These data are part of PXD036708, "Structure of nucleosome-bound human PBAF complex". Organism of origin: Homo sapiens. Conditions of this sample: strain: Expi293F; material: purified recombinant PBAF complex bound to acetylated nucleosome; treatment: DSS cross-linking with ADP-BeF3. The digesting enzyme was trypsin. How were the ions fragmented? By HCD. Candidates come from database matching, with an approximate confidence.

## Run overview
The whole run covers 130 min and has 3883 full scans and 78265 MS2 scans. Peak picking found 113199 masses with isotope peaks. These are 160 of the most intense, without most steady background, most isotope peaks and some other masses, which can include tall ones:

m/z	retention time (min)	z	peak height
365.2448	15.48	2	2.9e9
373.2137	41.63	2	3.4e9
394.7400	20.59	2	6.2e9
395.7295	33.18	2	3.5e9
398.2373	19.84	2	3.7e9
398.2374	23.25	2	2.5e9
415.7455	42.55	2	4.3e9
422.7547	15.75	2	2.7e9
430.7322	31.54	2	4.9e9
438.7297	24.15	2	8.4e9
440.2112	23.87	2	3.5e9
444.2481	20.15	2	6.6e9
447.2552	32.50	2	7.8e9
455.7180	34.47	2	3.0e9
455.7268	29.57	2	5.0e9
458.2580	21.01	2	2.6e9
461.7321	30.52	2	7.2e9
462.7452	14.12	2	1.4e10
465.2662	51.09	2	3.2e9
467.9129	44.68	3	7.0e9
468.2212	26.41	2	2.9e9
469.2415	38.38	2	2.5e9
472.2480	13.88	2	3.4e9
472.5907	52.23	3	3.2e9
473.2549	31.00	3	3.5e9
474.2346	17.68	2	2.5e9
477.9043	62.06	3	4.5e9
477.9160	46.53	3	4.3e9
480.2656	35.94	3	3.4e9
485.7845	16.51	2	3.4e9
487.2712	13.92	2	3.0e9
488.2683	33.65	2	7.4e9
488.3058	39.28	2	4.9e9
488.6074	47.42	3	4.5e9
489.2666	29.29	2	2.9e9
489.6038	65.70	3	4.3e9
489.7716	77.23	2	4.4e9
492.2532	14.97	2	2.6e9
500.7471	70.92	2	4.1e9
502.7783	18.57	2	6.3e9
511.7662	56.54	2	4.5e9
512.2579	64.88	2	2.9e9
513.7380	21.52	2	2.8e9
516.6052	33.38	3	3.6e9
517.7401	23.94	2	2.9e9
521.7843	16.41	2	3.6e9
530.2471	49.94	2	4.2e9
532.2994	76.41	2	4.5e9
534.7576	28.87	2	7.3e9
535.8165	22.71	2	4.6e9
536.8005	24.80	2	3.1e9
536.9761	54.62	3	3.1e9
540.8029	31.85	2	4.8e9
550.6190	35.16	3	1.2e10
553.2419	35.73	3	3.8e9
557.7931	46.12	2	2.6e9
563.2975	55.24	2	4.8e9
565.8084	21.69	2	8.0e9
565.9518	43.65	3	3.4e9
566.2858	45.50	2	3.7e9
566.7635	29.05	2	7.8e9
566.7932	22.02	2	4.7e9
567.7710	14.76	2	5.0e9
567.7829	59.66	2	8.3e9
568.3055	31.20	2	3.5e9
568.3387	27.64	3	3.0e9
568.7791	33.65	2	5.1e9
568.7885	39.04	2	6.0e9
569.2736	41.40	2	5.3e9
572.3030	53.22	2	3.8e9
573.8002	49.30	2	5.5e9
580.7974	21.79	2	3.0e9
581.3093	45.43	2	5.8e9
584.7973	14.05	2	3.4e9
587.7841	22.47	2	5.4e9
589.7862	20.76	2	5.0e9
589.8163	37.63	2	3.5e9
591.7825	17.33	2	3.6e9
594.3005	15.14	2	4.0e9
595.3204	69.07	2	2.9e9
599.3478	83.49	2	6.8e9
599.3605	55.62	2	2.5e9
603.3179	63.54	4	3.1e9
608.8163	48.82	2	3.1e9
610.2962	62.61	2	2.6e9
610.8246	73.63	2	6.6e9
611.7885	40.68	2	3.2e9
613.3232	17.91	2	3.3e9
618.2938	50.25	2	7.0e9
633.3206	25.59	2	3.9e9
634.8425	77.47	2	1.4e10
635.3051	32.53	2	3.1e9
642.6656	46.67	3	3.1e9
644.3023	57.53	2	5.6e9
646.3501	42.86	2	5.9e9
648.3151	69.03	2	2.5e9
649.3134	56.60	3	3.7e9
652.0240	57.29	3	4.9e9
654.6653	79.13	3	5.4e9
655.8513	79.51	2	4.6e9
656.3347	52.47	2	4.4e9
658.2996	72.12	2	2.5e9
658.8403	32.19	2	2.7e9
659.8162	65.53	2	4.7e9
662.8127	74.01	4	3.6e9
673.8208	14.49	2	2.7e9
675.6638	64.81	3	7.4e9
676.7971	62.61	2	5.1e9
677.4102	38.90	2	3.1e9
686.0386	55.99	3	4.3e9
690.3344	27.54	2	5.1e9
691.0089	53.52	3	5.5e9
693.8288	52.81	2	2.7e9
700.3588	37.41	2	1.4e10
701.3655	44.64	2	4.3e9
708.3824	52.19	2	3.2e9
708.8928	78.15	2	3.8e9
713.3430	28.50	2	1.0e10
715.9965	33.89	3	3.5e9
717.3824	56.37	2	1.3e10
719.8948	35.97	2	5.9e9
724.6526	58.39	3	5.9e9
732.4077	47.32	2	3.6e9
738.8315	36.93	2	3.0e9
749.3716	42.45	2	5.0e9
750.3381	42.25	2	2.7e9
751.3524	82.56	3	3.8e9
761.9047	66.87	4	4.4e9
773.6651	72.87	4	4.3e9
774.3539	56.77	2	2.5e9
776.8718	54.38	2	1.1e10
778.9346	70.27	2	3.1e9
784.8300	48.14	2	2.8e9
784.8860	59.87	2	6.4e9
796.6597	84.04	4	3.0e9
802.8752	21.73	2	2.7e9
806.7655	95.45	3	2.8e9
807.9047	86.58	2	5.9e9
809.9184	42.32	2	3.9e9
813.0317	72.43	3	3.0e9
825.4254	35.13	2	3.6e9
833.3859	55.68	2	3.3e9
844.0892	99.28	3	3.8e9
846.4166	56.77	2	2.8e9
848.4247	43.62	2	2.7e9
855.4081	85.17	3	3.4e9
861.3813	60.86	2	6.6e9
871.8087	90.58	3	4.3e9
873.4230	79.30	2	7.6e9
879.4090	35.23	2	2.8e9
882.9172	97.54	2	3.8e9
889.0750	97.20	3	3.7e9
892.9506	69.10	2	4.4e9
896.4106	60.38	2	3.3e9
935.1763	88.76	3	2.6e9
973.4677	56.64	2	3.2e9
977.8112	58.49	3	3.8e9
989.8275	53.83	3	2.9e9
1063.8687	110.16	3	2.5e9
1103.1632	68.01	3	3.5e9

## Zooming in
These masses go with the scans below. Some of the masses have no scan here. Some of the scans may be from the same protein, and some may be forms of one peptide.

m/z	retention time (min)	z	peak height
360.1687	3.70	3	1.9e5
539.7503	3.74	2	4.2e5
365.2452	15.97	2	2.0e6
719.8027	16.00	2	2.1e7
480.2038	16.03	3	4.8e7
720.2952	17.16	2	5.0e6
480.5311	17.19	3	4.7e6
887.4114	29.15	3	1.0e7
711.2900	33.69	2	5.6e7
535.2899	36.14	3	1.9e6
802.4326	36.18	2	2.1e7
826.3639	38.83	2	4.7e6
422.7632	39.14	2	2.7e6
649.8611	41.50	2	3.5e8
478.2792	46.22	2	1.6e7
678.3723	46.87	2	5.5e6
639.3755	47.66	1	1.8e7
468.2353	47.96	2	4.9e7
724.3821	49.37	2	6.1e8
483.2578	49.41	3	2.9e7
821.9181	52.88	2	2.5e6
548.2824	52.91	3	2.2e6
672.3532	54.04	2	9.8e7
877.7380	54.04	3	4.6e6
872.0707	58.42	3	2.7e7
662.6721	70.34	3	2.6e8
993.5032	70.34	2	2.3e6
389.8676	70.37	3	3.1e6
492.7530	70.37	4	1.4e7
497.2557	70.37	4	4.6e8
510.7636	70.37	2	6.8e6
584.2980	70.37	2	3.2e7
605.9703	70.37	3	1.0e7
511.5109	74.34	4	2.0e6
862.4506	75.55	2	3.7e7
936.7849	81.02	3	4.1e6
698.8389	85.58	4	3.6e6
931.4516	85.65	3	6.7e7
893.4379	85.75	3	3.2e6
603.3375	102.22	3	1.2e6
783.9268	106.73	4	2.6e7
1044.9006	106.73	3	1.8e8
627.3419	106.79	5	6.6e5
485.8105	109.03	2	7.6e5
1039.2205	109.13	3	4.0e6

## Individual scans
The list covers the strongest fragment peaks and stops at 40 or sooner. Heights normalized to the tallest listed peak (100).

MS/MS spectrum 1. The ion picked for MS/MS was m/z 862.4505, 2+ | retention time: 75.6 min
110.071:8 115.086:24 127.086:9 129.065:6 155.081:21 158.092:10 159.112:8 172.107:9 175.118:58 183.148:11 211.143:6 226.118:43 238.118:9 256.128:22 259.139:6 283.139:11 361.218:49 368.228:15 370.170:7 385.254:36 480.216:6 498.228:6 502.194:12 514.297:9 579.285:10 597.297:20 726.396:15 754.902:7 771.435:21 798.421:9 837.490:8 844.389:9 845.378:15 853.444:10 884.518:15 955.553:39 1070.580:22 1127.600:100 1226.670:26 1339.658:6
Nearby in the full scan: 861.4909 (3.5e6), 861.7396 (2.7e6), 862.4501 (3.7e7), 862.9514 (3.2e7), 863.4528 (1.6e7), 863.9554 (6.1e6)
Suggested sequence: GASGPQVGN[Deamidated]ALGSLEPLR, 99%
Identified fragments: y1 = 175.118; y3 = 385.254; y4 = 514.297; y7 = 771.435; y8 = 884.518; y9 = 955.553; y10 = 1070.580; y11 = 1127.600; y12 = 1226.670; y14^2 = 726.396; y15^2 = 754.902; y16^2 = 798.421; b2 = 129.065; b5 = 370.170; b6 = 498.228; b7 = 597.297; y1-NH3 = 158.092; y3-NH3 = 368.228; b6-H2O = 480.216; b7-H2O = 579.285; prec-H2O^2 = 853.444; int GP-CO = 127.086; int GP = 155.081; int PL-CO = 183.148; int PL = 211.143; int PQ = 226.118; int GPQ = 283.139

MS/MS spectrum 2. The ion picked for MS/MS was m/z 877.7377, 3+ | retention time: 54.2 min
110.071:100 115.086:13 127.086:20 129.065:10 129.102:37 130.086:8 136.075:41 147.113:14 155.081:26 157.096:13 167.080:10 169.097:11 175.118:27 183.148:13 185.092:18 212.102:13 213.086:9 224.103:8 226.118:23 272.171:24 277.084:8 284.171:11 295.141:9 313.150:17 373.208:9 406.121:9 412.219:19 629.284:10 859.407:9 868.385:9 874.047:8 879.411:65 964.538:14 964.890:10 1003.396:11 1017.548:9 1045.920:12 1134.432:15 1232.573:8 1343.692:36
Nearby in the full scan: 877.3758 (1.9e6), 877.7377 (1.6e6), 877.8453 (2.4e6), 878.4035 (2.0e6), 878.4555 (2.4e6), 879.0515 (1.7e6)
Suggested sequence: M[Oxidation]EEILHEHSYIAEDYVEELHK with an M+1 precursor, 80%; else something else, 20%
Identified fragments: y1 = 147.113; y2 = 284.171; y10 = 1232.573; b2 = 277.084; b3 = 406.121; y1-H2O = 129.102; y1-NH3 = 130.086; b2-CH4SO = 213.086; H immonium = 110.071; Y immonium = 136.075

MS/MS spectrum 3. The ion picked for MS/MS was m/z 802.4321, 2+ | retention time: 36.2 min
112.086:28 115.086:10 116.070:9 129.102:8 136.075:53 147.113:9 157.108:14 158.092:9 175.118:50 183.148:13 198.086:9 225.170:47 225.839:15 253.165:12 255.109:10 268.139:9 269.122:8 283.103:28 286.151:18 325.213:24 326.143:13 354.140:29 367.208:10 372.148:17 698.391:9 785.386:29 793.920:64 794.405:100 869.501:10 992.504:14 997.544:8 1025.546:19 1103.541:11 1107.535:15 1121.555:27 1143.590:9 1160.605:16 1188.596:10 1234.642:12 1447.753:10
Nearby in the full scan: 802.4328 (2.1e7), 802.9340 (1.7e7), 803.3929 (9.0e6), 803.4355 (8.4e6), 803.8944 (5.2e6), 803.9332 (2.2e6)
Suggested sequence: RINLGGSQAAGYLQR, 90%
Identified fragments: y1 = 175.118; y11 = 1107.535; y14 = 1447.753; b7 = 698.391; b11 = 1025.546; b12 = 1188.596; y1-H2O = 157.108; y1-NH3 = 158.092; y2-NH3 = 286.151; b2-NH3 = 253.165; b3-NH3 = 367.208; a11 = 997.544; a12 = 1160.605; prec-NH3^2 = 793.920; R-NH3 immonium = 112.086; Y immonium = 136.075

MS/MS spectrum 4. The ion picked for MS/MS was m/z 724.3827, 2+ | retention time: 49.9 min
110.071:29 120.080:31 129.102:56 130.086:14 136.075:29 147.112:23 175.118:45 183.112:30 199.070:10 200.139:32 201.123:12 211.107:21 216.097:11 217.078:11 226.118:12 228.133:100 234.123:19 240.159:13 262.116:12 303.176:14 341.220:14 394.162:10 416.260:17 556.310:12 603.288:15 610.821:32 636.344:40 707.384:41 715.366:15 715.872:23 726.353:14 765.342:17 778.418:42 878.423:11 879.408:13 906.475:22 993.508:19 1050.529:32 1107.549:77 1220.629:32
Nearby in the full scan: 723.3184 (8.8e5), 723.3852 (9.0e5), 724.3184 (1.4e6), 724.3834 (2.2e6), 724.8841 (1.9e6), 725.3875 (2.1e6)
Suggested sequence: INLGGSQAAGYLQR, 99%
Identified fragments: y1 = 175.118; y2 = 303.176; y3 = 416.260; y5 = 636.344; y6 = 707.384; y7 = 778.418; y8 = 906.475; y9 = 993.508; y10 = 1050.529; y11 = 1107.549; y12 = 1220.629; y12^2 = 610.821; b2 = 228.133; b3 = 341.220; b2-NH3 = 211.107; a2 = 200.139; prec-NH3^2 = 715.872; int SQ = 216.097; Y immonium = 136.075

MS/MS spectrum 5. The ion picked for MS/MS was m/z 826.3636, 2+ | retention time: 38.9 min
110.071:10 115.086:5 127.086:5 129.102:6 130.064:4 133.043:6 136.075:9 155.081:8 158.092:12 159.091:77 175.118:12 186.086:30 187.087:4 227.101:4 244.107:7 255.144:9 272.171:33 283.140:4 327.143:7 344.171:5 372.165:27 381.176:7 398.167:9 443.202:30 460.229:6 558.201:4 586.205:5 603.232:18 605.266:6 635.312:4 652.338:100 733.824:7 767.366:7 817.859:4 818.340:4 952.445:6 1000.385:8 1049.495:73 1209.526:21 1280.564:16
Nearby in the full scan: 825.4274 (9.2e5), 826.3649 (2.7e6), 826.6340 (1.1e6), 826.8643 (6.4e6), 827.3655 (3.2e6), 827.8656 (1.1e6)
Suggested sequence: [Carbamidomethyl]-AGWAC[Carbamidomethyl]PGQDPGPEPR, 70%; else something else, 30%
Identified fragments: y1 = 175.118; y2 = 272.171; y6 = 652.338; y7 = 767.366; y9 = 952.445; y10 = 1049.495; y11 = 1209.526; y11^2 = 605.266; y12 = 1280.564; y13^2 = 733.824; b2 = 186.086; b3 = 372.165; b4 = 443.202; b5 = 603.232; b9 = 1000.385; y2-NH3 = 255.144; y6-NH3 = 635.312; a2 = 158.092; a3 = 344.171; prec-NH3^2 = 817.859; int PG-CO = 127.086; int PG = 155.081; int PE = 227.101; int GW = 244.107; int PGQ = 283.140; int PGPE = 381.176; int PGQD = 398.167; C(cam) immonium = 133.043; W immonium = 159.091; b2 iso1 = 187.087

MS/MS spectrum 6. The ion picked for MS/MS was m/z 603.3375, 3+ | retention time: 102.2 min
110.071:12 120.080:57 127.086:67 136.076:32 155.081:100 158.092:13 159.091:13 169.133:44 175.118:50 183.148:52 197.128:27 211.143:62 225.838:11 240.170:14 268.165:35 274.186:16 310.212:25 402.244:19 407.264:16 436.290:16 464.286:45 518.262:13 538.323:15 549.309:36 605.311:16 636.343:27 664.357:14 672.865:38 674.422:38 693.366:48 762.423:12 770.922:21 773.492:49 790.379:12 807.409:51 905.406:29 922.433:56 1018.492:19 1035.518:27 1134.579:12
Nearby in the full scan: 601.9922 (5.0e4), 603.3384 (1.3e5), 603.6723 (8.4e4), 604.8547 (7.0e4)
Suggested sequence: GPLPVPLVLDNGSFQVR, 99%
Identified fragments: y1 = 175.118; y2 = 274.186; y3 = 402.244; y4 = 549.309; y5 = 636.343; y6 = 693.366; y7 = 807.409; y8 = 922.433; y9 = 1035.518; y9^2 = 518.262; y10 = 1134.579; y12^2 = 672.865; y14^2 = 770.922; b2 = 155.081; b3 = 268.165; b5 = 464.286; b7 = 674.422; b8 = 773.492; y1-NH3 = 158.092; y7-NH3 = 790.379; y8-NH3 = 905.406; y9-NH3 = 1018.492; y12-NH3^2 = 664.357; a2 = 127.086; a3 = 240.170; a5 = 436.290; int PV-CO = 169.133; int PL-CO = 183.148; int PV = 197.128; int PL = 211.143; int LPV = 310.212; int PLPV = 407.264; int PLVLD = 538.323; F immonium = 120.080

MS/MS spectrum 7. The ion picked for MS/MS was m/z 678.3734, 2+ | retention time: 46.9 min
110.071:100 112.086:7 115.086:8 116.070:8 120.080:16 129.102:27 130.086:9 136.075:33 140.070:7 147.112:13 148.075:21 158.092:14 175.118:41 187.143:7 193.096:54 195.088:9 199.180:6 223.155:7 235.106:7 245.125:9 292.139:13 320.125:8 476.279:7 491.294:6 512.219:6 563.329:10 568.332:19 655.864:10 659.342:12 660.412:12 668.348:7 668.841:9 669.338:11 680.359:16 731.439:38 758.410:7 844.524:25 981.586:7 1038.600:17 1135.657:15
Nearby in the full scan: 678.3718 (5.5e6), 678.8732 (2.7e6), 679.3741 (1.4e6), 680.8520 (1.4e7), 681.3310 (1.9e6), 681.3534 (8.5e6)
Suggested sequence: [Carbamidomethyl]-YPGHLAAITLSR, 90%
Identified fragments: y1 = 175.118; y4 = 476.279; y7 = 731.439; y8 = 844.524; y9 = 981.586; y9^2 = 491.294; y10 = 1038.600; y11 = 1135.657; y11^2 = 568.332; b4 = 512.219; y1-NH3 = 158.092; y2-NH3 = 245.125; a1 = 193.096; int GH = 195.088; int PGH = 292.139; H immonium = 110.071; R-NH3 immonium = 112.086; Y immonium = 136.075

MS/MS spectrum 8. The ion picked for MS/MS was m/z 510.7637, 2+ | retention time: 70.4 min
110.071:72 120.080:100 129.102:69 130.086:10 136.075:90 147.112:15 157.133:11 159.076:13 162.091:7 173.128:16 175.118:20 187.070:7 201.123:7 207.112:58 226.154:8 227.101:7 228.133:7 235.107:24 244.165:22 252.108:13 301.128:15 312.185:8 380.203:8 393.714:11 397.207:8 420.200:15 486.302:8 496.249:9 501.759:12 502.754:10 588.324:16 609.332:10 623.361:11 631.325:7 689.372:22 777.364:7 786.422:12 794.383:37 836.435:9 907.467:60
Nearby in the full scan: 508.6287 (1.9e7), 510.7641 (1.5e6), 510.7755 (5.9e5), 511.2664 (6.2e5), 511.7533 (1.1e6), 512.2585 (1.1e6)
Suggested sequence: SFYHNKPK, 99%
Identified fragments: y1 = 147.112; y2 = 244.165; y4 = 486.302; y5 = 623.361; y5^2 = 312.185; y6 = 786.422; y6^2 = 393.714; b2 = 235.107; b6 = 777.364; y1-H2O = 129.102; y1-NH3 = 130.086; y2-H2O = 226.154; a2 = 207.112; prec-H2O^2 = 501.759; int HN = 252.108; int YH = 301.128; int HNK = 380.203; H immonium = 110.071; F immonium = 120.080; Y immonium = 136.075

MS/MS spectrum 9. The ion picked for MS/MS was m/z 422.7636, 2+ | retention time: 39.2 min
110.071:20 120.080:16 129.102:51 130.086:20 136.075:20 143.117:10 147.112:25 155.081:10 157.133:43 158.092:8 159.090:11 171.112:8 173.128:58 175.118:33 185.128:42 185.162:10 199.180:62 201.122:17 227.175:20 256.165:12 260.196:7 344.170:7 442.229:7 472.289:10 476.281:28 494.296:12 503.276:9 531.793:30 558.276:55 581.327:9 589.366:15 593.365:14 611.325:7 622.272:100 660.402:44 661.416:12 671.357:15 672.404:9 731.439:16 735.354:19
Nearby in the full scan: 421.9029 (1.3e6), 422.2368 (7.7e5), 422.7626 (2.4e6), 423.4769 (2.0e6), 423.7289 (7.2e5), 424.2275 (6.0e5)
Compared with scan 7, the neutral mass is about 511.22 Da lighter. Shared peaks include that scan's y1, y4 and y7.
Suggested sequence: LAAITLSR, 99%
Identified fragments: y1 = 175.118; y4 = 476.281; y5 = 589.366; y6 = 660.402; y7 = 731.439; b2 = 185.128; b3 = 256.165; y1-NH3 = 158.092; a2 = 157.133

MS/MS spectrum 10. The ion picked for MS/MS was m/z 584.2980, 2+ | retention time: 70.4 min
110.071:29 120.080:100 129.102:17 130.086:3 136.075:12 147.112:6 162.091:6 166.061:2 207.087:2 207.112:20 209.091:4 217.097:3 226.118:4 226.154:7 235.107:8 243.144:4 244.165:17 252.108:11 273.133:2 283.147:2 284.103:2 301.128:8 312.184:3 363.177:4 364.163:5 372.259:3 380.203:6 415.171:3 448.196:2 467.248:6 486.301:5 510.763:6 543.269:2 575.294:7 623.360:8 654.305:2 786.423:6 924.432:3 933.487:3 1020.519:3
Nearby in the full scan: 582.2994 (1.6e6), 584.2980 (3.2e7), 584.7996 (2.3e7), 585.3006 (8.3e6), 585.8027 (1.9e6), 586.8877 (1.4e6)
Relative to scan 8, this peptide measures about 147.07 Da heavier. The two peak together, so the shorter may have broken off the longer in the ion source. Recurring here: scan 8's y1, y2, y4, y5, y5^2 and y6. Shifted by that mass, divided by the ion's charge: scan 8's b6 to 924.432 (b7 here), y6^2 to 467.248 (y7^2 here).
Suggested sequence: FSFYHNKPK, 99%
Identified fragments: y1 = 147.112; y2 = 244.165; y3 = 372.259; y4 = 486.301; y5 = 623.360; y5^2 = 312.184; y6 = 786.423; y7 = 933.487; y7^2 = 467.248; y8 = 1020.519; y8^2 = 510.763; b2 = 235.107; b7 = 924.432; y1-H2O = 129.102; y1-NH3 = 130.086; y2-H2O = 226.154; b2-H2O = 217.097; b3-H2O = 364.163; a2 = 207.112; prec-H2O^2 = 575.294; int NK = 243.144; int HN = 252.108; int YH-CO = 273.133; int YH = 301.128; int HNK = 380.203; int YHN = 415.171; int FYH = 448.196; int YHNK = 543.269; H immonium = 110.071; F immonium = 120.080; Y immonium = 136.075

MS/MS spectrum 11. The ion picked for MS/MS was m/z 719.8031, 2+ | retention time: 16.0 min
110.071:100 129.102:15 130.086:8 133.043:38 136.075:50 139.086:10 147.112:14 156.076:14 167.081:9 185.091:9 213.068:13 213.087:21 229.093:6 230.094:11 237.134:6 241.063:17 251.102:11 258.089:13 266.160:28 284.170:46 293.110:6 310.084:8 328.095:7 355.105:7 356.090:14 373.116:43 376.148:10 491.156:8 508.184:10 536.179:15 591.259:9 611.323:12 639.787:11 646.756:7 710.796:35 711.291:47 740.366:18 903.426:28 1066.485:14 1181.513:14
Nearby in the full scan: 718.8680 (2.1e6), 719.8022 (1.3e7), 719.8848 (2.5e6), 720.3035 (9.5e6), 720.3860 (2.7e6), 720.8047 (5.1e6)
Suggested sequence: C[Carbamidomethyl]PDYYENNVHK, 99%
Identified fragments: y1 = 147.112; y2 = 284.170; y5 = 611.323; y6 = 740.366; y7 = 903.426; y8 = 1066.485; y9 = 1181.513; y9^2 = 591.259; y10^2 = 639.787; b2 = 258.089; b3 = 373.116; b4 = 536.179; b10^2 = 646.756; y1-H2O = 129.102; y1-NH3 = 130.086; y2-H2O = 266.160; b3-H2O = 355.105; a1 = 133.043; a2 = 230.094; a4 = 508.184; prec-H2O^2 = 710.796; prec-NH3^2 = 711.291; int PD-CO = 185.091; int PD = 213.087; int NN = 229.093; int VH = 237.134; int YE = 293.110; int PDY = 376.148; H immonium = 110.071; Y immonium = 136.075

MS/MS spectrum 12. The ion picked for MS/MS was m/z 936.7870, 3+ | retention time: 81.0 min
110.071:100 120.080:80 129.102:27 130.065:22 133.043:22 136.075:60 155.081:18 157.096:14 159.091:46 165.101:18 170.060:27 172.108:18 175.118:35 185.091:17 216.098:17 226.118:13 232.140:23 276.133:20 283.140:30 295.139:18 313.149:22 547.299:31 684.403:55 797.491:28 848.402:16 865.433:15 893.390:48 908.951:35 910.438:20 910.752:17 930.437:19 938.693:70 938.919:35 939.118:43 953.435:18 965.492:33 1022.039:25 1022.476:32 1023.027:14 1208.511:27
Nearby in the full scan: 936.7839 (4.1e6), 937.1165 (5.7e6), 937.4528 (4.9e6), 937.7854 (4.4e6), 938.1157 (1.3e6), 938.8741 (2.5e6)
Suggested sequence: NSM[Oxidation]C[Carbamidomethyl]SGLIISSGYQC[Carbamidomethyl]THVLPILEGR, 90%
Identified fragments: y1 = 175.118; y2 = 232.140; y6 = 684.403; y7 = 797.491; y15^2 = 865.433; y16^2 = 908.951; y17^2 = 965.492; y18^2 = 1022.039; H immonium = 110.071; C(cam) immonium = 133.043; Y immonium = 136.075

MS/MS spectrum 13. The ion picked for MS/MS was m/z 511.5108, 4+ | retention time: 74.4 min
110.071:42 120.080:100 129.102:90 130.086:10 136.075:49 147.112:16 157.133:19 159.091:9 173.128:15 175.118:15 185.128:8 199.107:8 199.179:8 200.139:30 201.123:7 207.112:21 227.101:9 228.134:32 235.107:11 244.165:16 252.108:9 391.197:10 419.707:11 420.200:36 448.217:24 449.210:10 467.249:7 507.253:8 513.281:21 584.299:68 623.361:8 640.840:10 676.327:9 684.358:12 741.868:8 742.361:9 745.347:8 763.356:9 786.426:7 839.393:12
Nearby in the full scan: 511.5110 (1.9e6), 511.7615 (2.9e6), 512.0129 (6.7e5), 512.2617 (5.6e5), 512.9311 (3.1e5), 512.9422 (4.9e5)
Relative to scan 10, the neutral mass is about 875.43 Da heavier. The peaks in common include scan 10's y1, y2, y5, y6 and y7^2.
Suggested sequence: [Carbamidomethyl]-VAYGIDSLFSFYHNKPK, 70%; else something else, 30%
Identified fragments: y1 = 147.112; y2 = 244.165; y5 = 623.361; y6 = 786.426; y7^2 = 467.249; y9^2 = 584.299; y10^2 = 640.840; y11^2 = 684.358; y12^2 = 741.868; b2 = 228.134; b3 = 391.197; b4 = 448.217; b6 = 676.327; b7 = 763.356; y1-NH3 = 130.086; b7-H2O = 745.347; a1 = 129.102; a2 = 200.139; prec-NH3^4 = 507.253; int SL-CO = 173.128; int SL = 201.123; int AY-CO = 207.112; int AY = 235.107; int HN = 252.108; H immonium = 110.071; F immonium = 120.080; Y immonium = 136.075

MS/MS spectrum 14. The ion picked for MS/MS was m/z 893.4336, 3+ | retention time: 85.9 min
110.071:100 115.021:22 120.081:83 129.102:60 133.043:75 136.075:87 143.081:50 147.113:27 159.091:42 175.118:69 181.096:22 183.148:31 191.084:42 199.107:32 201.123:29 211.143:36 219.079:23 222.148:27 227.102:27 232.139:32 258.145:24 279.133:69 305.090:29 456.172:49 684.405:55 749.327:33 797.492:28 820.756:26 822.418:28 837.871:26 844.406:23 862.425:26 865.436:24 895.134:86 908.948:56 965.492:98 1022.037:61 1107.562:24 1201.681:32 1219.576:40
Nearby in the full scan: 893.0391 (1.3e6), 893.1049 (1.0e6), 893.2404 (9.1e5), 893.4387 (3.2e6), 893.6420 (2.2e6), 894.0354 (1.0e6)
Compared with scan 12, the neutral mass is about 130.06 Da lighter. The peaks in common include scan 12's y1, y2, y6, y7, y15^2, y16^2, y17^2 and y18^2.
Suggested sequence: SMC[Carbamidomethyl]SGLIISSGYQC[Carbamidomethyl]THVLPILEGR, 90%
Identified fragments: y1 = 175.118; y2 = 232.139; y3^2 = 181.096; y6 = 684.405; y7 = 797.492; y15^2 = 865.436; y16^2 = 908.948; y17^2 = 965.492; y18^2 = 1022.037; b2 = 219.079; b7 = 749.327; b8 = 862.425; b8-H2O = 844.406; a2 = 191.084; int LP-CO = 183.148; int IS = 201.123; int LP = 211.143; int SGL = 258.145; int C[Carbamidomethyl]SG = 305.090; H immonium = 110.071; C(cam) immonium = 133.043; Y immonium = 136.075

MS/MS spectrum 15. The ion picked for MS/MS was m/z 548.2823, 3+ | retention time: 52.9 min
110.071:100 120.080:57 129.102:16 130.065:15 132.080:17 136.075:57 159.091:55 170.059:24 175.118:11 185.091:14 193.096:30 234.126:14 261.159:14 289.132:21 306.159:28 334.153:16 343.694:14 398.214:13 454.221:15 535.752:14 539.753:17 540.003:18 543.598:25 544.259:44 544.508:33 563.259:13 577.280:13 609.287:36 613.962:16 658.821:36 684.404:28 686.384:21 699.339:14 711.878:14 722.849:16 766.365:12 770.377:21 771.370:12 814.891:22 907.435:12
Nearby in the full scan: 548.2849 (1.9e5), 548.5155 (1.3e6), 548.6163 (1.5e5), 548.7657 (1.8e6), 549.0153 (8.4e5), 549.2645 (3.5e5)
Suggested sequence: GYQC[Carbamidomethyl]THVLPILEGR, 40%; else something else, 60%
Identified fragments: y1 = 175.118; y6 = 684.404; y12^2 = 711.878; a2 = 193.096; H immonium = 110.071; Y immonium = 136.075

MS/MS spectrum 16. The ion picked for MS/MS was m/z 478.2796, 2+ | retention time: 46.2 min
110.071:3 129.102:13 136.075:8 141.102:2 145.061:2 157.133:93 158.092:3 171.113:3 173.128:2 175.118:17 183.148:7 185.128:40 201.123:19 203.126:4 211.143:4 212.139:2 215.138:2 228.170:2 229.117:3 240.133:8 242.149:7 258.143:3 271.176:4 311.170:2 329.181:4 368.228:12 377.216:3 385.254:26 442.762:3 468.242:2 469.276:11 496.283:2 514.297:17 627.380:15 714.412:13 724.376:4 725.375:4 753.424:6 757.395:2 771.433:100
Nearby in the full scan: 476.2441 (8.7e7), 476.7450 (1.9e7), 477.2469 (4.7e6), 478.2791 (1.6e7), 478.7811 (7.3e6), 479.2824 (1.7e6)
Against scan 1, this peptide measures about 768.34 Da lighter. The peaks in common include that scan's y1, y3, y4 and y7.
Suggested sequence: ALGSLEPLR, 99%
Identified fragments: y1 = 175.118; y3 = 385.254; y4 = 514.297; y5 = 627.380; y6 = 714.412; y7 = 771.433; y8^2 = 442.762; b2 = 185.128; b3 = 242.149; b4 = 329.181; y1-NH3 = 158.092; y2-NH3 = 271.176; y3-NH3 = 368.228; y4-H2O = 496.283; y7-H2O = 753.424; y7-H2O^2 = 377.216; b4-H2O = 311.170; a2 = 157.133; prec-H2O^2 = 469.276; int GS = 145.061; int LG = 171.113; int SL-CO = 173.128; int PL-CO = 183.148; int SL = 201.123; int PL = 211.143; int LGS-H2O = 240.133; int LGS = 258.143

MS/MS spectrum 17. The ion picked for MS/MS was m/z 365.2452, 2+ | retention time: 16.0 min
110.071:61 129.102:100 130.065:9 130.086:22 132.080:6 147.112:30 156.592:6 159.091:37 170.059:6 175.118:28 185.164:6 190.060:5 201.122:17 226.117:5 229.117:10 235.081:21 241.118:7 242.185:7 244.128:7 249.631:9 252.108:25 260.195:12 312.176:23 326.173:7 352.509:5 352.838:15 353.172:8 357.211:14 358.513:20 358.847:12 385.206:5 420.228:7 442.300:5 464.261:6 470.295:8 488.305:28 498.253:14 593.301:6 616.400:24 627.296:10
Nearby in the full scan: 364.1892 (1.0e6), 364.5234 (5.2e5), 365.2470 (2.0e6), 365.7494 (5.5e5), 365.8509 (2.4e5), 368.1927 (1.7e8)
Suggested sequence: ILGSVLK, 45%; else LVVTGLK, 5%; else something else, 50%
More than one peptide fits the precursor and some of the fragments.
Identified fragments for the leading candidate: y1 = 147.112; y2 = 260.195; y6 = 616.400; b5 = 470.295; y1-H2O = 129.102; y1-NH3 = 130.086; y2-H2O = 242.185; a5 = 442.300

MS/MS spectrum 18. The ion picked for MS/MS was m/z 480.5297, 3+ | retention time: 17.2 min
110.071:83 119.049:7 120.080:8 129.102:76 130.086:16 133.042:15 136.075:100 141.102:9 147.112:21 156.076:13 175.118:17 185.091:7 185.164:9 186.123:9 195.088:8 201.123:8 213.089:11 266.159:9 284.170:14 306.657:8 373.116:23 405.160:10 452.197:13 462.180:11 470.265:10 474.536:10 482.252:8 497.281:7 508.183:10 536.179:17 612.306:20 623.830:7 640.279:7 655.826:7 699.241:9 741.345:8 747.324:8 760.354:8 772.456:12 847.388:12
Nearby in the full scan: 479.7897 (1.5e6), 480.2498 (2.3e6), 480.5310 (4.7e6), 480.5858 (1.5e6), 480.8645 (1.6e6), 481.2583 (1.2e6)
Compared with scan 11, the neutral mass is about 0.98 Da heavier. Recurring here: scan 11's b3, b4, y1 and y2. Shifted by that mass, divided by the ion's charge: that scan's y5 to 612.306, y6 to 741.345, y10^2 to 640.279.
Suggested sequence: C[Carbamidomethyl]PDYYEN[Deamidated]NVHK, 85%; else C[Carbamidomethyl]PDYYENN[Deamidated]VHK, 5%
Localization is not certain.
Identified fragments for the leading candidate: y1 = 147.112; y2 = 284.170; y4 = 497.281; y5 = 612.306; y5^2 = 306.657; y6 = 741.345; y10^2 = 640.279; b3 = 373.116; b4 = 536.179; b5 = 699.241; y1-H2O = 129.102; y1-NH3 = 130.086; y2-H2O = 266.159; a1 = 133.042; a4 = 508.183; H immonium = 110.071; Y immonium = 136.075

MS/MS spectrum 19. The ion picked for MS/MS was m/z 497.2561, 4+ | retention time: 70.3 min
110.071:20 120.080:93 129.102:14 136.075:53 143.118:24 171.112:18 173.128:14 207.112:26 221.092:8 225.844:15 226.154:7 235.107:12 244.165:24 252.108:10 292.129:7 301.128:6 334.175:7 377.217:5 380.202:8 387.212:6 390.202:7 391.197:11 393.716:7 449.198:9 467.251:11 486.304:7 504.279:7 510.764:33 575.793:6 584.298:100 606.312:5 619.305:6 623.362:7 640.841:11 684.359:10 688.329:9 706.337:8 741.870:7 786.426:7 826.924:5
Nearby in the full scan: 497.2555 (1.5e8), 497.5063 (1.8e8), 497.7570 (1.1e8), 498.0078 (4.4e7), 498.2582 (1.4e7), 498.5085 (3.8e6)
Compared with scan 10, the neutral mass is about 818.41 Da heavier. The two peak together, so the shorter may have broken off the longer in the ion source. Recurring here: scan 10's y2, y4, y5, y6, y7^2 and y8^2.
Suggested sequence: VAYGIDSLFSFYHNKPK, 99%
Identified fragments: y2 = 244.165; y4 = 486.304; y5 = 623.362; y6 = 786.426; y6^2 = 393.716; y7^2 = 467.251; y8^2 = 510.764; y9^2 = 584.298; y10^2 = 640.841; y11^2 = 684.359; y12^2 = 741.870; y14^2 = 826.924; b2 = 171.112; b3 = 334.175; b4 = 391.197; b5 = 504.279; b6 = 619.305; b7 = 706.337; y1-H2O = 129.102; y2-H2O = 226.154; y9-NH3^2 = 575.793; b7-H2O = 688.329; a2 = 143.118; int AY-CO = 207.112; int YG = 221.092; int AY = 235.107; int HN = 252.108; int AYG = 292.129; int YH = 301.128; int HNK = 380.202; int YGID = 449.198; H immonium = 110.071; F immonium = 120.080; Y immonium = 136.075

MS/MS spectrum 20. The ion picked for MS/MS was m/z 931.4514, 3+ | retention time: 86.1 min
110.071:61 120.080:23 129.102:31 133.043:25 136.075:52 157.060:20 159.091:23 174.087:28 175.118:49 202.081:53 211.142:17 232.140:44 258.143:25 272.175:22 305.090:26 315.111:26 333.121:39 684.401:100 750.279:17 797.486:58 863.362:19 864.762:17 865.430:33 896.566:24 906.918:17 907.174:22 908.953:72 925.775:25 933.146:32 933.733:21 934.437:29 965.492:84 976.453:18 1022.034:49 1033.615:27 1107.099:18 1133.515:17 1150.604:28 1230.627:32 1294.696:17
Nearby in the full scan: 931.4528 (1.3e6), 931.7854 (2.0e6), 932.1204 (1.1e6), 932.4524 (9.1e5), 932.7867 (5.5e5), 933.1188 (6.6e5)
Compared with scan 12, the neutral mass is about 16.01 Da lighter. The peaks in common include that scan's y1, y2, y6, y7, y15^2, y16^2, y17^2 and y18^2.
Suggested sequence: NSMC[Carbamidomethyl]SGLIISSGYQC[Carbamidomethyl]THVLPILEGR, 99%
Identified fragments: y1 = 175.118; y2 = 232.140; y6 = 684.401; y7 = 797.486; y9 = 1033.615; y11 = 1294.696; y15^2 = 865.430; y16^2 = 908.953; y17^2 = 965.492; y18^2 = 1022.034; y20^2 = 1107.099; y21^2 = 1150.604; y22^2 = 1230.627; b2 = 202.081; b3 = 333.121; b7 = 750.279; b8 = 863.362; b9 = 976.453; b3-H2O = 315.111; a2 = 174.087; prec-NH3^3 = 925.775; int LP = 211.142; int SGL = 258.143; int C[Carbamidomethyl]SG = 305.090; H immonium = 110.071; C(cam) immonium = 133.043; Y immonium = 136.075

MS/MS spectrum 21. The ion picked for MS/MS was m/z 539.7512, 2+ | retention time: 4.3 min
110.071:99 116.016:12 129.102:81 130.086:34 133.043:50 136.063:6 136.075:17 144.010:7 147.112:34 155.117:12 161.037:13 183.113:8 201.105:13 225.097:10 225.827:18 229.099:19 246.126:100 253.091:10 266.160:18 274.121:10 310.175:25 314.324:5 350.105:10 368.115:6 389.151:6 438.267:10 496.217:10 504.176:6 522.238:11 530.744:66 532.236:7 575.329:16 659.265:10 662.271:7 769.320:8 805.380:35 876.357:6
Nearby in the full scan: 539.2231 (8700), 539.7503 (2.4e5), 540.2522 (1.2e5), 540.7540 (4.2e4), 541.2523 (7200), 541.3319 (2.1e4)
Suggested sequence: C[Carbamidomethyl]LDDHKYK, 99%
Identified fragments: y1 = 147.112; y2 = 310.175; y3 = 438.267; y4 = 575.329; y6 = 805.380; b2 = 274.121; b3 = 389.151; b4 = 504.176; b6 = 769.320; y1-H2O = 129.102; y1-NH3 = 130.086; a1 = 133.043; a2 = 246.126; prec-H2O^2 = 530.744; int DH-CO = 225.097; int DH = 253.091; int HK = 266.160; int DDHK = 496.217; H immonium = 110.071; Y immonium = 136.075

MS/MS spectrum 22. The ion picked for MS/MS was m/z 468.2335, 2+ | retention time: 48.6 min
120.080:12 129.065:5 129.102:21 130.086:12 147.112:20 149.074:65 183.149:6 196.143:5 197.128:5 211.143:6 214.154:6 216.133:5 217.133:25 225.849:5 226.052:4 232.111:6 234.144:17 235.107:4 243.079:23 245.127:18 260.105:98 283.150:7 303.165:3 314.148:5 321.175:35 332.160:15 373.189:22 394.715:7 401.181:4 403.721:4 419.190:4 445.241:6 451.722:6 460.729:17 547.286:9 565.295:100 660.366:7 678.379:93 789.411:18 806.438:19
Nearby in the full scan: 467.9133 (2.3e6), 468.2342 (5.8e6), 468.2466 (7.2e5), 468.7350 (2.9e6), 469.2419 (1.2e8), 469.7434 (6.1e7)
Suggested sequence: not identified

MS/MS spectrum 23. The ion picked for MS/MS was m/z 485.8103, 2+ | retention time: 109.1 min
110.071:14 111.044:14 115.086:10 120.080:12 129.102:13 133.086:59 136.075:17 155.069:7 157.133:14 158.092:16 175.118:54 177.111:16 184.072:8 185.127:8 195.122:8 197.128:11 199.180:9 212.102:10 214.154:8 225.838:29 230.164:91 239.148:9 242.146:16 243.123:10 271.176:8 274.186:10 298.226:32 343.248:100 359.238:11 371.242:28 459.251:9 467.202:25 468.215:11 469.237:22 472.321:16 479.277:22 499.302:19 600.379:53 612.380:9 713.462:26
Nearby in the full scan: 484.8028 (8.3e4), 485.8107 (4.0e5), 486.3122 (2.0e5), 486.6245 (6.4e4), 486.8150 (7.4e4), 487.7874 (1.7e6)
Suggested sequence: LQRTLAIR, 90%; else WKALIAIR, 5%
More than one peptide fits the precursor and some of the fragments.
Identified fragments for the leading candidate: y1 = 175.118; y3 = 359.238; y4 = 472.321; b2 = 242.146; b4 = 499.302; b5 = 612.380; y1-NH3 = 158.092; y2-NH3 = 271.176; a2 = 214.154

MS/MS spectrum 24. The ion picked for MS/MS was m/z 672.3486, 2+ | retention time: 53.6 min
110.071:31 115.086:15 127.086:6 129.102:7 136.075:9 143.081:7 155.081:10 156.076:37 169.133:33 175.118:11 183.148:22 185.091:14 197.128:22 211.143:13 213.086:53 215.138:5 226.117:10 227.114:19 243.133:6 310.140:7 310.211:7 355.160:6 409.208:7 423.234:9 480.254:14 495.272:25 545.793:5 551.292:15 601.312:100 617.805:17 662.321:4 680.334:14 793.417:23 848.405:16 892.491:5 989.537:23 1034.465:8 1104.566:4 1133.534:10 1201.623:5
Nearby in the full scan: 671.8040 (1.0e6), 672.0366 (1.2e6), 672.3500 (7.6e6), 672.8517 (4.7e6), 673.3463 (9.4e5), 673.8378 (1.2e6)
Suggested sequence: AAPDPVLEAGPVAH, 99%
Identified fragments: y1 = 156.076; y2 = 227.114; y4 = 423.234; y5 = 480.254; y7 = 680.334; y9 = 892.491; y10 = 989.537; y10^2 = 495.272; y11 = 1104.566; y12 = 1201.623; y12^2 = 601.312; b2 = 143.081; b4 = 355.160; y7-H2O = 662.321; a2 = 115.086; int GP-CO = 127.086; int GP = 155.081; int PV-CO = 169.133; int PD-CO = 185.091; int PV = 197.128; int PD = 213.086; int LE-CO = 215.138; int AGP = 226.117; int LE = 243.133; int PDP = 310.140; int PVL = 310.211; int PDPV = 409.208; H immonium = 110.071

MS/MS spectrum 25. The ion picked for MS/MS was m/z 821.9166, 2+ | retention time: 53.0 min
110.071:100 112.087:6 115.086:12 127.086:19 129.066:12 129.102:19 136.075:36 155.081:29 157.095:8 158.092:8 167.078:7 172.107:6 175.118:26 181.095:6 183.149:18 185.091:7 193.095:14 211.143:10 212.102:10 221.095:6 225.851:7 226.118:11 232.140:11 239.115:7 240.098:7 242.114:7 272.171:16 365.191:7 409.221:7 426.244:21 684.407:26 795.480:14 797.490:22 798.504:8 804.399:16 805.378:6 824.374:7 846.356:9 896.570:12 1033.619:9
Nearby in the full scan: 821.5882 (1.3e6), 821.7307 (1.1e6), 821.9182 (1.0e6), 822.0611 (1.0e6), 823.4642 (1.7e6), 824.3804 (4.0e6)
Compared with scan 14, this peptide measures about 1035.46 Da lighter. The peaks in common include that scan's y1, y2, y6 and y7.
Suggested sequence: GYQC[Carbamidomethyl]THVLPILEGR, 99%
Identified fragments: y1 = 175.118; y2 = 232.140; y6 = 684.407; y7 = 797.490; y8 = 896.570; y9 = 1033.619; b2 = 221.095; b7 = 846.356; y1-NH3 = 158.092; a2 = 193.095; int LP-CO = 183.149; int LP = 211.143; int TH = 239.115; H immonium = 110.071; R-NH3 immonium = 112.087; Y immonium = 136.075

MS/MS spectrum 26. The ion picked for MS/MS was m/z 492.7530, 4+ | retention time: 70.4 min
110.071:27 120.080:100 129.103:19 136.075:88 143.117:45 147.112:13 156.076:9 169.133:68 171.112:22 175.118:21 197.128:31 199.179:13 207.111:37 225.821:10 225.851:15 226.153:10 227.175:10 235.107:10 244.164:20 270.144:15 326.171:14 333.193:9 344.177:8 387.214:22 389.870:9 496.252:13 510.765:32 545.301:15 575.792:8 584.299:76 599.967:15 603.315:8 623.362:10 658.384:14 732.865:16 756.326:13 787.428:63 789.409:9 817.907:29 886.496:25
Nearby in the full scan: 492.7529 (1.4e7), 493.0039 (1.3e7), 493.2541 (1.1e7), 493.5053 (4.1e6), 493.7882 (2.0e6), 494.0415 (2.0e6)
Against scan 19, the neutral mass is about 18.01 Da lighter. Recurring here: scan 19's b2, y2, y5, y8^2 and y9^2. Shifted by that mass, divided by the ion's charge: scan 19's y12^2 to 732.865.
Suggested sequence: VAYGID[Dehydrated]SLFSFYHNKPK, 50%; else VAYGIDS[Dehydrated]LFSFYHNKPK, 35%
Localization is not certain.
Identified fragments for the leading candidate: y1 = 147.112; y2 = 244.164; y5 = 623.362; y8^2 = 510.765; y9^2 = 584.299; y9^3 = 389.870; y12^2 = 732.865; y13^2 = 789.409; y15^3 = 599.967; b2 = 171.112; y1-H2O = 129.103; y2-H2O = 226.153; y9-NH3^2 = 575.792; a2 = 143.117; int AY-CO = 207.111; int AY = 235.107; H immonium = 110.071; F immonium = 120.080; Y immonium = 136.075

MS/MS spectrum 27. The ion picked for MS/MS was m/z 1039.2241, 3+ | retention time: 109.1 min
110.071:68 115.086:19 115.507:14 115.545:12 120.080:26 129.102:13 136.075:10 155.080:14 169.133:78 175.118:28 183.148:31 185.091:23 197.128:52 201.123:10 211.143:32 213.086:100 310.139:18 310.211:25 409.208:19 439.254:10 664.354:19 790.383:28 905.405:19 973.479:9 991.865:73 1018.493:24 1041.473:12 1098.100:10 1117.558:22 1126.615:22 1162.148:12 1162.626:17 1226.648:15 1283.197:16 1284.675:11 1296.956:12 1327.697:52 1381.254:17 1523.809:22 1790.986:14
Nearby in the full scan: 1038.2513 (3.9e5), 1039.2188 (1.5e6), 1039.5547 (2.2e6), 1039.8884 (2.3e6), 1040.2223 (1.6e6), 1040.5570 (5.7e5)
Suggested sequence: AAPDPVLEAGPVAHGPLPVPLVLDN[Ammonia-loss]GSFQVR, 30%; else AAPDPVLEAGPVAHGPLPVPLVLDNGSFQ[Ammonia-loss]VR, 10%; else something else, 60%
Localization is not certain.
Identified fragments for the leading candidate: y1 = 175.118; y7 = 790.383; y8 = 905.405; y9 = 1018.493; y10 = 1117.558; y12 = 1327.697; y14 = 1523.809; y17 = 1790.986; y21^2 = 1098.100; y22^2 = 1126.615; y24^2 = 1226.648; y25^2 = 1283.197; y27^2 = 1381.254; y29^3 = 991.865; b7 = 664.354; a2 = 115.086; int GP = 155.080; int PV-CO = 169.133; int PL-CO = 183.148; int PD-CO = 185.091; int PV = 197.128; int PL = 211.143; int PD = 213.086; int PDP = 310.139; int PVL = 310.211; int PDPV = 409.208; int PVLE = 439.254; H immonium = 110.071; F immonium = 120.080

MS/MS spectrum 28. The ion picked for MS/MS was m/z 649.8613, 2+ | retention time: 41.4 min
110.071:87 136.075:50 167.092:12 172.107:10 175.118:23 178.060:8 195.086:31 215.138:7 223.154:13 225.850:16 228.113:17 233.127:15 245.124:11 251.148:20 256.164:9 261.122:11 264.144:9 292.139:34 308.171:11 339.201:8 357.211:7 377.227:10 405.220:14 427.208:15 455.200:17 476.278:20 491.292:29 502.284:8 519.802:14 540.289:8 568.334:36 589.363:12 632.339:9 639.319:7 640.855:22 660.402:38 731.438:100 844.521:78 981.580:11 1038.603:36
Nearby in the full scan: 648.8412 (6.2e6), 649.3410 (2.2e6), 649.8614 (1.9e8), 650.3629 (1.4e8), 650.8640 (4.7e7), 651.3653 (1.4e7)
Compared with scan 7, this peptide measures about 57.02 Da lighter. The peaks in common include that scan's y1, y4, y7, y8, y9, y9^2, y10 and y11^2. Shifted by that mass: scan 7's b4 to 455.200.
Suggested sequence: YPGHLAAITLSR, 99%
Identified fragments: y1 = 175.118; y4 = 476.278; y5 = 589.363; y6 = 660.402; y7 = 731.438; y8 = 844.521; y9 = 981.580; y9^2 = 491.292; y10 = 1038.603; y10^2 = 519.802; y11^2 = 568.334; b2 = 261.122; b4 = 455.200; b6 = 639.319; y2-NH3 = 245.124; a2 = 233.127; a4 = 427.208; prec-H2O^2 = 640.855; int GH-CO = 167.092; int GH = 195.086; int IT = 215.138; int HL-CO = 223.154; int HL = 251.148; int LAA = 256.164; int PGH = 292.139; int GHL = 308.171; int AAIT = 357.211; int PGHL = 405.220; H immonium = 110.071; Y immonium = 136.075

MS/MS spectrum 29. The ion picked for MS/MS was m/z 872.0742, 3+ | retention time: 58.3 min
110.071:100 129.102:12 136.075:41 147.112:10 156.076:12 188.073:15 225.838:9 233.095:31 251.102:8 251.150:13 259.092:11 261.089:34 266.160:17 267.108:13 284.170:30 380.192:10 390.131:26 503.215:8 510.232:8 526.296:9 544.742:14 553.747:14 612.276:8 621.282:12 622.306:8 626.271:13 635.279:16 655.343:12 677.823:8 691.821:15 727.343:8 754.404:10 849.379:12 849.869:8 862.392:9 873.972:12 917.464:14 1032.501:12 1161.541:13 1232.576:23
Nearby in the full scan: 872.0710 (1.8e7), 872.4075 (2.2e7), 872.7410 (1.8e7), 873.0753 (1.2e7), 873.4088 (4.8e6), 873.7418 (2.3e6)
Suggested sequence: MEEILHEHSYIAEDYVEELHK, 99%
Identified fragments: y1 = 147.112; y2 = 284.170; y4 = 526.296; y5 = 655.343; y6 = 754.404; y7 = 917.464; y8 = 1032.501; y9 = 1161.541; y10 = 1232.576; b2 = 261.089; b3 = 390.131; b4 = 503.215; b8^2 = 510.232; b9^2 = 553.747; b10^2 = 635.279; b11^2 = 691.821; b12^2 = 727.343; b14^2 = 849.379; y1-H2O = 129.102; y2-H2O = 266.160; b9-H2O^2 = 544.742; b10-H2O^2 = 626.271; a2 = 233.095; int SY = 251.102; int LH = 251.150; int EE = 259.092; int HE = 267.108; int LHE = 380.192; H immonium = 110.071; Y immonium = 136.075

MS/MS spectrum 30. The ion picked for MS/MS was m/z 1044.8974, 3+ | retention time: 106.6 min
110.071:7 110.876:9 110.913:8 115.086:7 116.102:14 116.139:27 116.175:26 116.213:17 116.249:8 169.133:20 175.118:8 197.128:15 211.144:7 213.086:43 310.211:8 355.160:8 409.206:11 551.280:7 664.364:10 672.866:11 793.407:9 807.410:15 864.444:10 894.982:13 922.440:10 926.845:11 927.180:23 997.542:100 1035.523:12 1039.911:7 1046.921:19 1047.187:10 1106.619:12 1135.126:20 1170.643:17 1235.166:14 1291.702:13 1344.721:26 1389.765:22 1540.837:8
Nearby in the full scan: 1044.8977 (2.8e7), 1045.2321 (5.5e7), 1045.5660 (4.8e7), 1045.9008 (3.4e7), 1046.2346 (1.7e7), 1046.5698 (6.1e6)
Compared with scan 6, this peptide measures about 1324.68 Da heavier. Recurring here: that scan's y1, y7, y8, y9 and y12^2.
Suggested sequence: AAPDPVLEAGPVAHGPLPVPLVLDNGSFQVR, 90%
Identified fragments: y1 = 175.118; y7 = 807.410; y8 = 922.440; y9 = 1035.523; y12 = 1344.721; y12^2 = 672.866; y14 = 1540.837; y21^2 = 1106.619; y22^2 = 1135.126; y23^2 = 1170.643; y24^2 = 1235.166; y25^2 = 1291.702; y27^2 = 1389.765; y29^3 = 997.542; b4 = 355.160; b6 = 551.280; b7 = 664.364; b8 = 793.407; b9 = 864.444; b19^2 = 894.982; a2 = 115.086; int PV-CO = 169.133; int PV = 197.128; int PL = 211.144; int PD = 213.086; int PVL = 310.211; int PDPV = 409.206; H immonium = 110.071

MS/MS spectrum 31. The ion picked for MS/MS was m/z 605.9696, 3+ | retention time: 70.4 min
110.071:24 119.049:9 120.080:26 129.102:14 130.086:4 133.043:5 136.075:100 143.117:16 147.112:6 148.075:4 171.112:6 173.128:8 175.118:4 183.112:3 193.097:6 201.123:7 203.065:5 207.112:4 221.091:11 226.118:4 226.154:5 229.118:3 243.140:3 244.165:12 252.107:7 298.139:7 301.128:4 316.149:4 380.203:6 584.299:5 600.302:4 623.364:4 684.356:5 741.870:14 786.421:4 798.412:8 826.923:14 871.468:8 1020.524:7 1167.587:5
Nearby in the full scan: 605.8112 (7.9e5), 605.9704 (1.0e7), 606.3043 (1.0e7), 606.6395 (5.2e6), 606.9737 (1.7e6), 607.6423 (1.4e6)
Compared with scan 19, this peptide measures about 170.11 Da lighter. The two peak together, so the shorter may have broken off the longer in the ion source. Recurring here: scan 19's y2, y5, y6, y9^2, y11^2, y12^2 and y14^2. Moved by the same mass: scan 19's b4 to 221.091 (b2 here).
Suggested sequence: YGIDSLFSFYHNKPK, 99%
Identified fragments: y1 = 147.112; y2 = 244.165; y5 = 623.364; y6 = 786.421; y8 = 1020.524; y9 = 1167.587; y9^2 = 584.299; y11^2 = 684.356; y12^2 = 741.870; y13^2 = 798.412; y14^2 = 826.923; b2 = 221.091; y1-H2O = 129.102; y1-NH3 = 130.086; y2-H2O = 226.154; a2 = 193.097; prec-NH3^3 = 600.302; int GI-CO = 143.117; int GI = 171.112; int SL-CO = 173.128; int SL-H2O = 183.112; int SL = 201.123; int DS = 203.065; int ID = 229.118; int HN = 252.107; int IDS-H2O = 298.139; int YH = 301.128; int IDS = 316.149; int HNK = 380.203; H immonium = 110.071; F immonium = 120.080; Y immonium = 136.075

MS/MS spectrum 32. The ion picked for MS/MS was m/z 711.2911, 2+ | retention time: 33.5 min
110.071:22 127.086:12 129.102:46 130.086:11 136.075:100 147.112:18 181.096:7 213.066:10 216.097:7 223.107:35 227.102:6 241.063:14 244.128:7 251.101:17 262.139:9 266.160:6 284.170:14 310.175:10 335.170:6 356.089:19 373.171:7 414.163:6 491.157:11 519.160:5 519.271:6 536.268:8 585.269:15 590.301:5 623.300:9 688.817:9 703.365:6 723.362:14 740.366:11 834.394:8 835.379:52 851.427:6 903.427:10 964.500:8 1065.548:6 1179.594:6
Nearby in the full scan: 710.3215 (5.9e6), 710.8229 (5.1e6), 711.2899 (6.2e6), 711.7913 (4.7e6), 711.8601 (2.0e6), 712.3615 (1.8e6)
Against scan 11, the neutral mass is about 17.02 Da lighter. Shared peaks include that scan's y1, y2, y6 and y7. Shifted by that mass: that scan's b2 to 241.063, b3 to 356.089.
Suggested sequence: C[Pyro-carbamidomethyl]PDYYENNVHK, 75%; else something else, 25%
Identified fragments: y1 = 147.112; y2 = 284.170; y6 = 740.366; y7 = 903.427; b2 = 241.063; b3 = 356.089; y1-H2O = 129.102; y1-NH3 = 130.086; y2-H2O = 266.160; a2 = 213.066; H immonium = 110.071; Y immonium = 136.075

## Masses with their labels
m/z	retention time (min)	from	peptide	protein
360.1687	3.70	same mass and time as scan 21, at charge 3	C[Carbamidomethyl]LDDHKYK	PSMD1
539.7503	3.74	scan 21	C[Carbamidomethyl]LDDHKYK	PSMD1
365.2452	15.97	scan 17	ILGSVLK (only a guess)	-
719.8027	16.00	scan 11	C[Carbamidomethyl]PDYYENNVHK	ACTR5
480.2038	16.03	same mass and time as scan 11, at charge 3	C[Carbamidomethyl]PDYYENNVHK	ACTR5
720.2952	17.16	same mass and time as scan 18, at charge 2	C[Carbamidomethyl]PDYYEN[Deamidated]NVHK (site uncertain)	ACTR5
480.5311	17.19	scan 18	C[Carbamidomethyl]PDYYEN[Deamidated]NVHK (site uncertain)	ACTR5
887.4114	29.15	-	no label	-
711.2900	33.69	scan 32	C[Pyro-carbamidomethyl]PDYYENNVHK (uncertain)	ACTR5, if the peptide is right
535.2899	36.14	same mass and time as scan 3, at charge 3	RINLGGSQAAGYLQR	ACTR5
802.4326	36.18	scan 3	RINLGGSQAAGYLQR	ACTR5
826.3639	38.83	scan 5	[Carbamidomethyl]-AGWAC[Carbamidomethyl]PGQDPGPEPR (uncertain)	ACTR5, if the peptide is right
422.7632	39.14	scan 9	LAAITLSR	ACTR5
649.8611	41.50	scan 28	YPGHLAAITLSR	ACTR5
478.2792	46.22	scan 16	ALGSLEPLR	ACTR5
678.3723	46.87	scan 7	[Carbamidomethyl]-YPGHLAAITLSR	ACTR5
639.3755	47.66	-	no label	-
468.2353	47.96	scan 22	no label	-
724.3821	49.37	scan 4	INLGGSQAAGYLQR	ACTR5
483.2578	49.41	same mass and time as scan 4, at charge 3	INLGGSQAAGYLQR	ACTR5
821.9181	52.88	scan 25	GYQC[Carbamidomethyl]THVLPILEGR	ACTR5
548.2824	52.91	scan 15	GYQC[Carbamidomethyl]THVLPILEGR (only a guess)	ACTR5, if the peptide is right
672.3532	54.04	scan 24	AAPDPVLEAGPVAH	ACTR5
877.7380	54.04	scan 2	M[Oxidation]EEILHEHSYIAEDYVEELHK with an M+1 precursor (uncertain)	ACTR5, if the peptide is right
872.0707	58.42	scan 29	MEEILHEHSYIAEDYVEELHK	ACTR5
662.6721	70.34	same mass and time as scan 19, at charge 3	VAYGIDSLFSFYHNKPK	ACTR5
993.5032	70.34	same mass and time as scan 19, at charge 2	VAYGIDSLFSFYHNKPK	ACTR5
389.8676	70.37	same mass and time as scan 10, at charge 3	FSFYHNKPK	ACTR5
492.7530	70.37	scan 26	VAYGID[Dehydrated]SLFSFYHNKPK (site uncertain)	ACTR5
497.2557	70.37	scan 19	VAYGIDSLFSFYHNKPK	ACTR5
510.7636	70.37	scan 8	SFYHNKPK	ACTR5
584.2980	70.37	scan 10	FSFYHNKPK	ACTR5
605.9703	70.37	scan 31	YGIDSLFSFYHNKPK	ACTR5
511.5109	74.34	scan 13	[Carbamidomethyl]-VAYGIDSLFSFYHNKPK (uncertain)	ACTR5, if the peptide is right
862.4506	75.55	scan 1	GASGPQVGN[Deamidated]ALGSLEPLR	ACTR5
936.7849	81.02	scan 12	NSM[Oxidation]C[Carbamidomethyl]SGLIISSGYQC[Carbamidomethyl]THVLPILEGR	ACTR5
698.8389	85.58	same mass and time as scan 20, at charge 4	NSMC[Carbamidomethyl]SGLIISSGYQC[Carbamidomethyl]THVLPILEGR	ACTR5
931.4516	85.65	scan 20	NSMC[Carbamidomethyl]SGLIISSGYQC[Carbamidomethyl]THVLPILEGR	ACTR5
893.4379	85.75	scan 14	SMC[Carbamidomethyl]SGLIISSGYQC[Carbamidomethyl]THVLPILEGR	ACTR5
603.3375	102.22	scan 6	GPLPVPLVLDNGSFQVR	ACTR5
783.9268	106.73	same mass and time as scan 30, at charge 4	AAPDPVLEAGPVAHGPLPVPLVLDNGSFQVR	ACTR5
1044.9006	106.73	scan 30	AAPDPVLEAGPVAHGPLPVPLVLDNGSFQVR	ACTR5
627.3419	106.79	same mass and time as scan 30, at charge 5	AAPDPVLEAGPVAHGPLPVPLVLDNGSFQVR	ACTR5
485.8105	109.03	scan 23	LQRTLAIR	ABTB3
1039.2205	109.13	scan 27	AAPDPVLEAGPVAHGPLPVPLVLDN[Ammonia-loss]GSFQVR (only a guess)	ACTR5, if the peptide is right

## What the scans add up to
- Scans 1, 3, 4, 6, 7, 8, 9, 10, 11, 12, 14, 16, 18, 19, 20, 24, 25, 26, 28, 29, 30 and 31: 18 peptides of Actin-related protein 5 (ACTR5, Q9H9F9). These scans cover residues 13-43, 74-91, 161-202, 210-224, 230-262 and 265-275 of its 607 residues. Scans 2, 5, 13, 15, 27 and 32 may belong here too.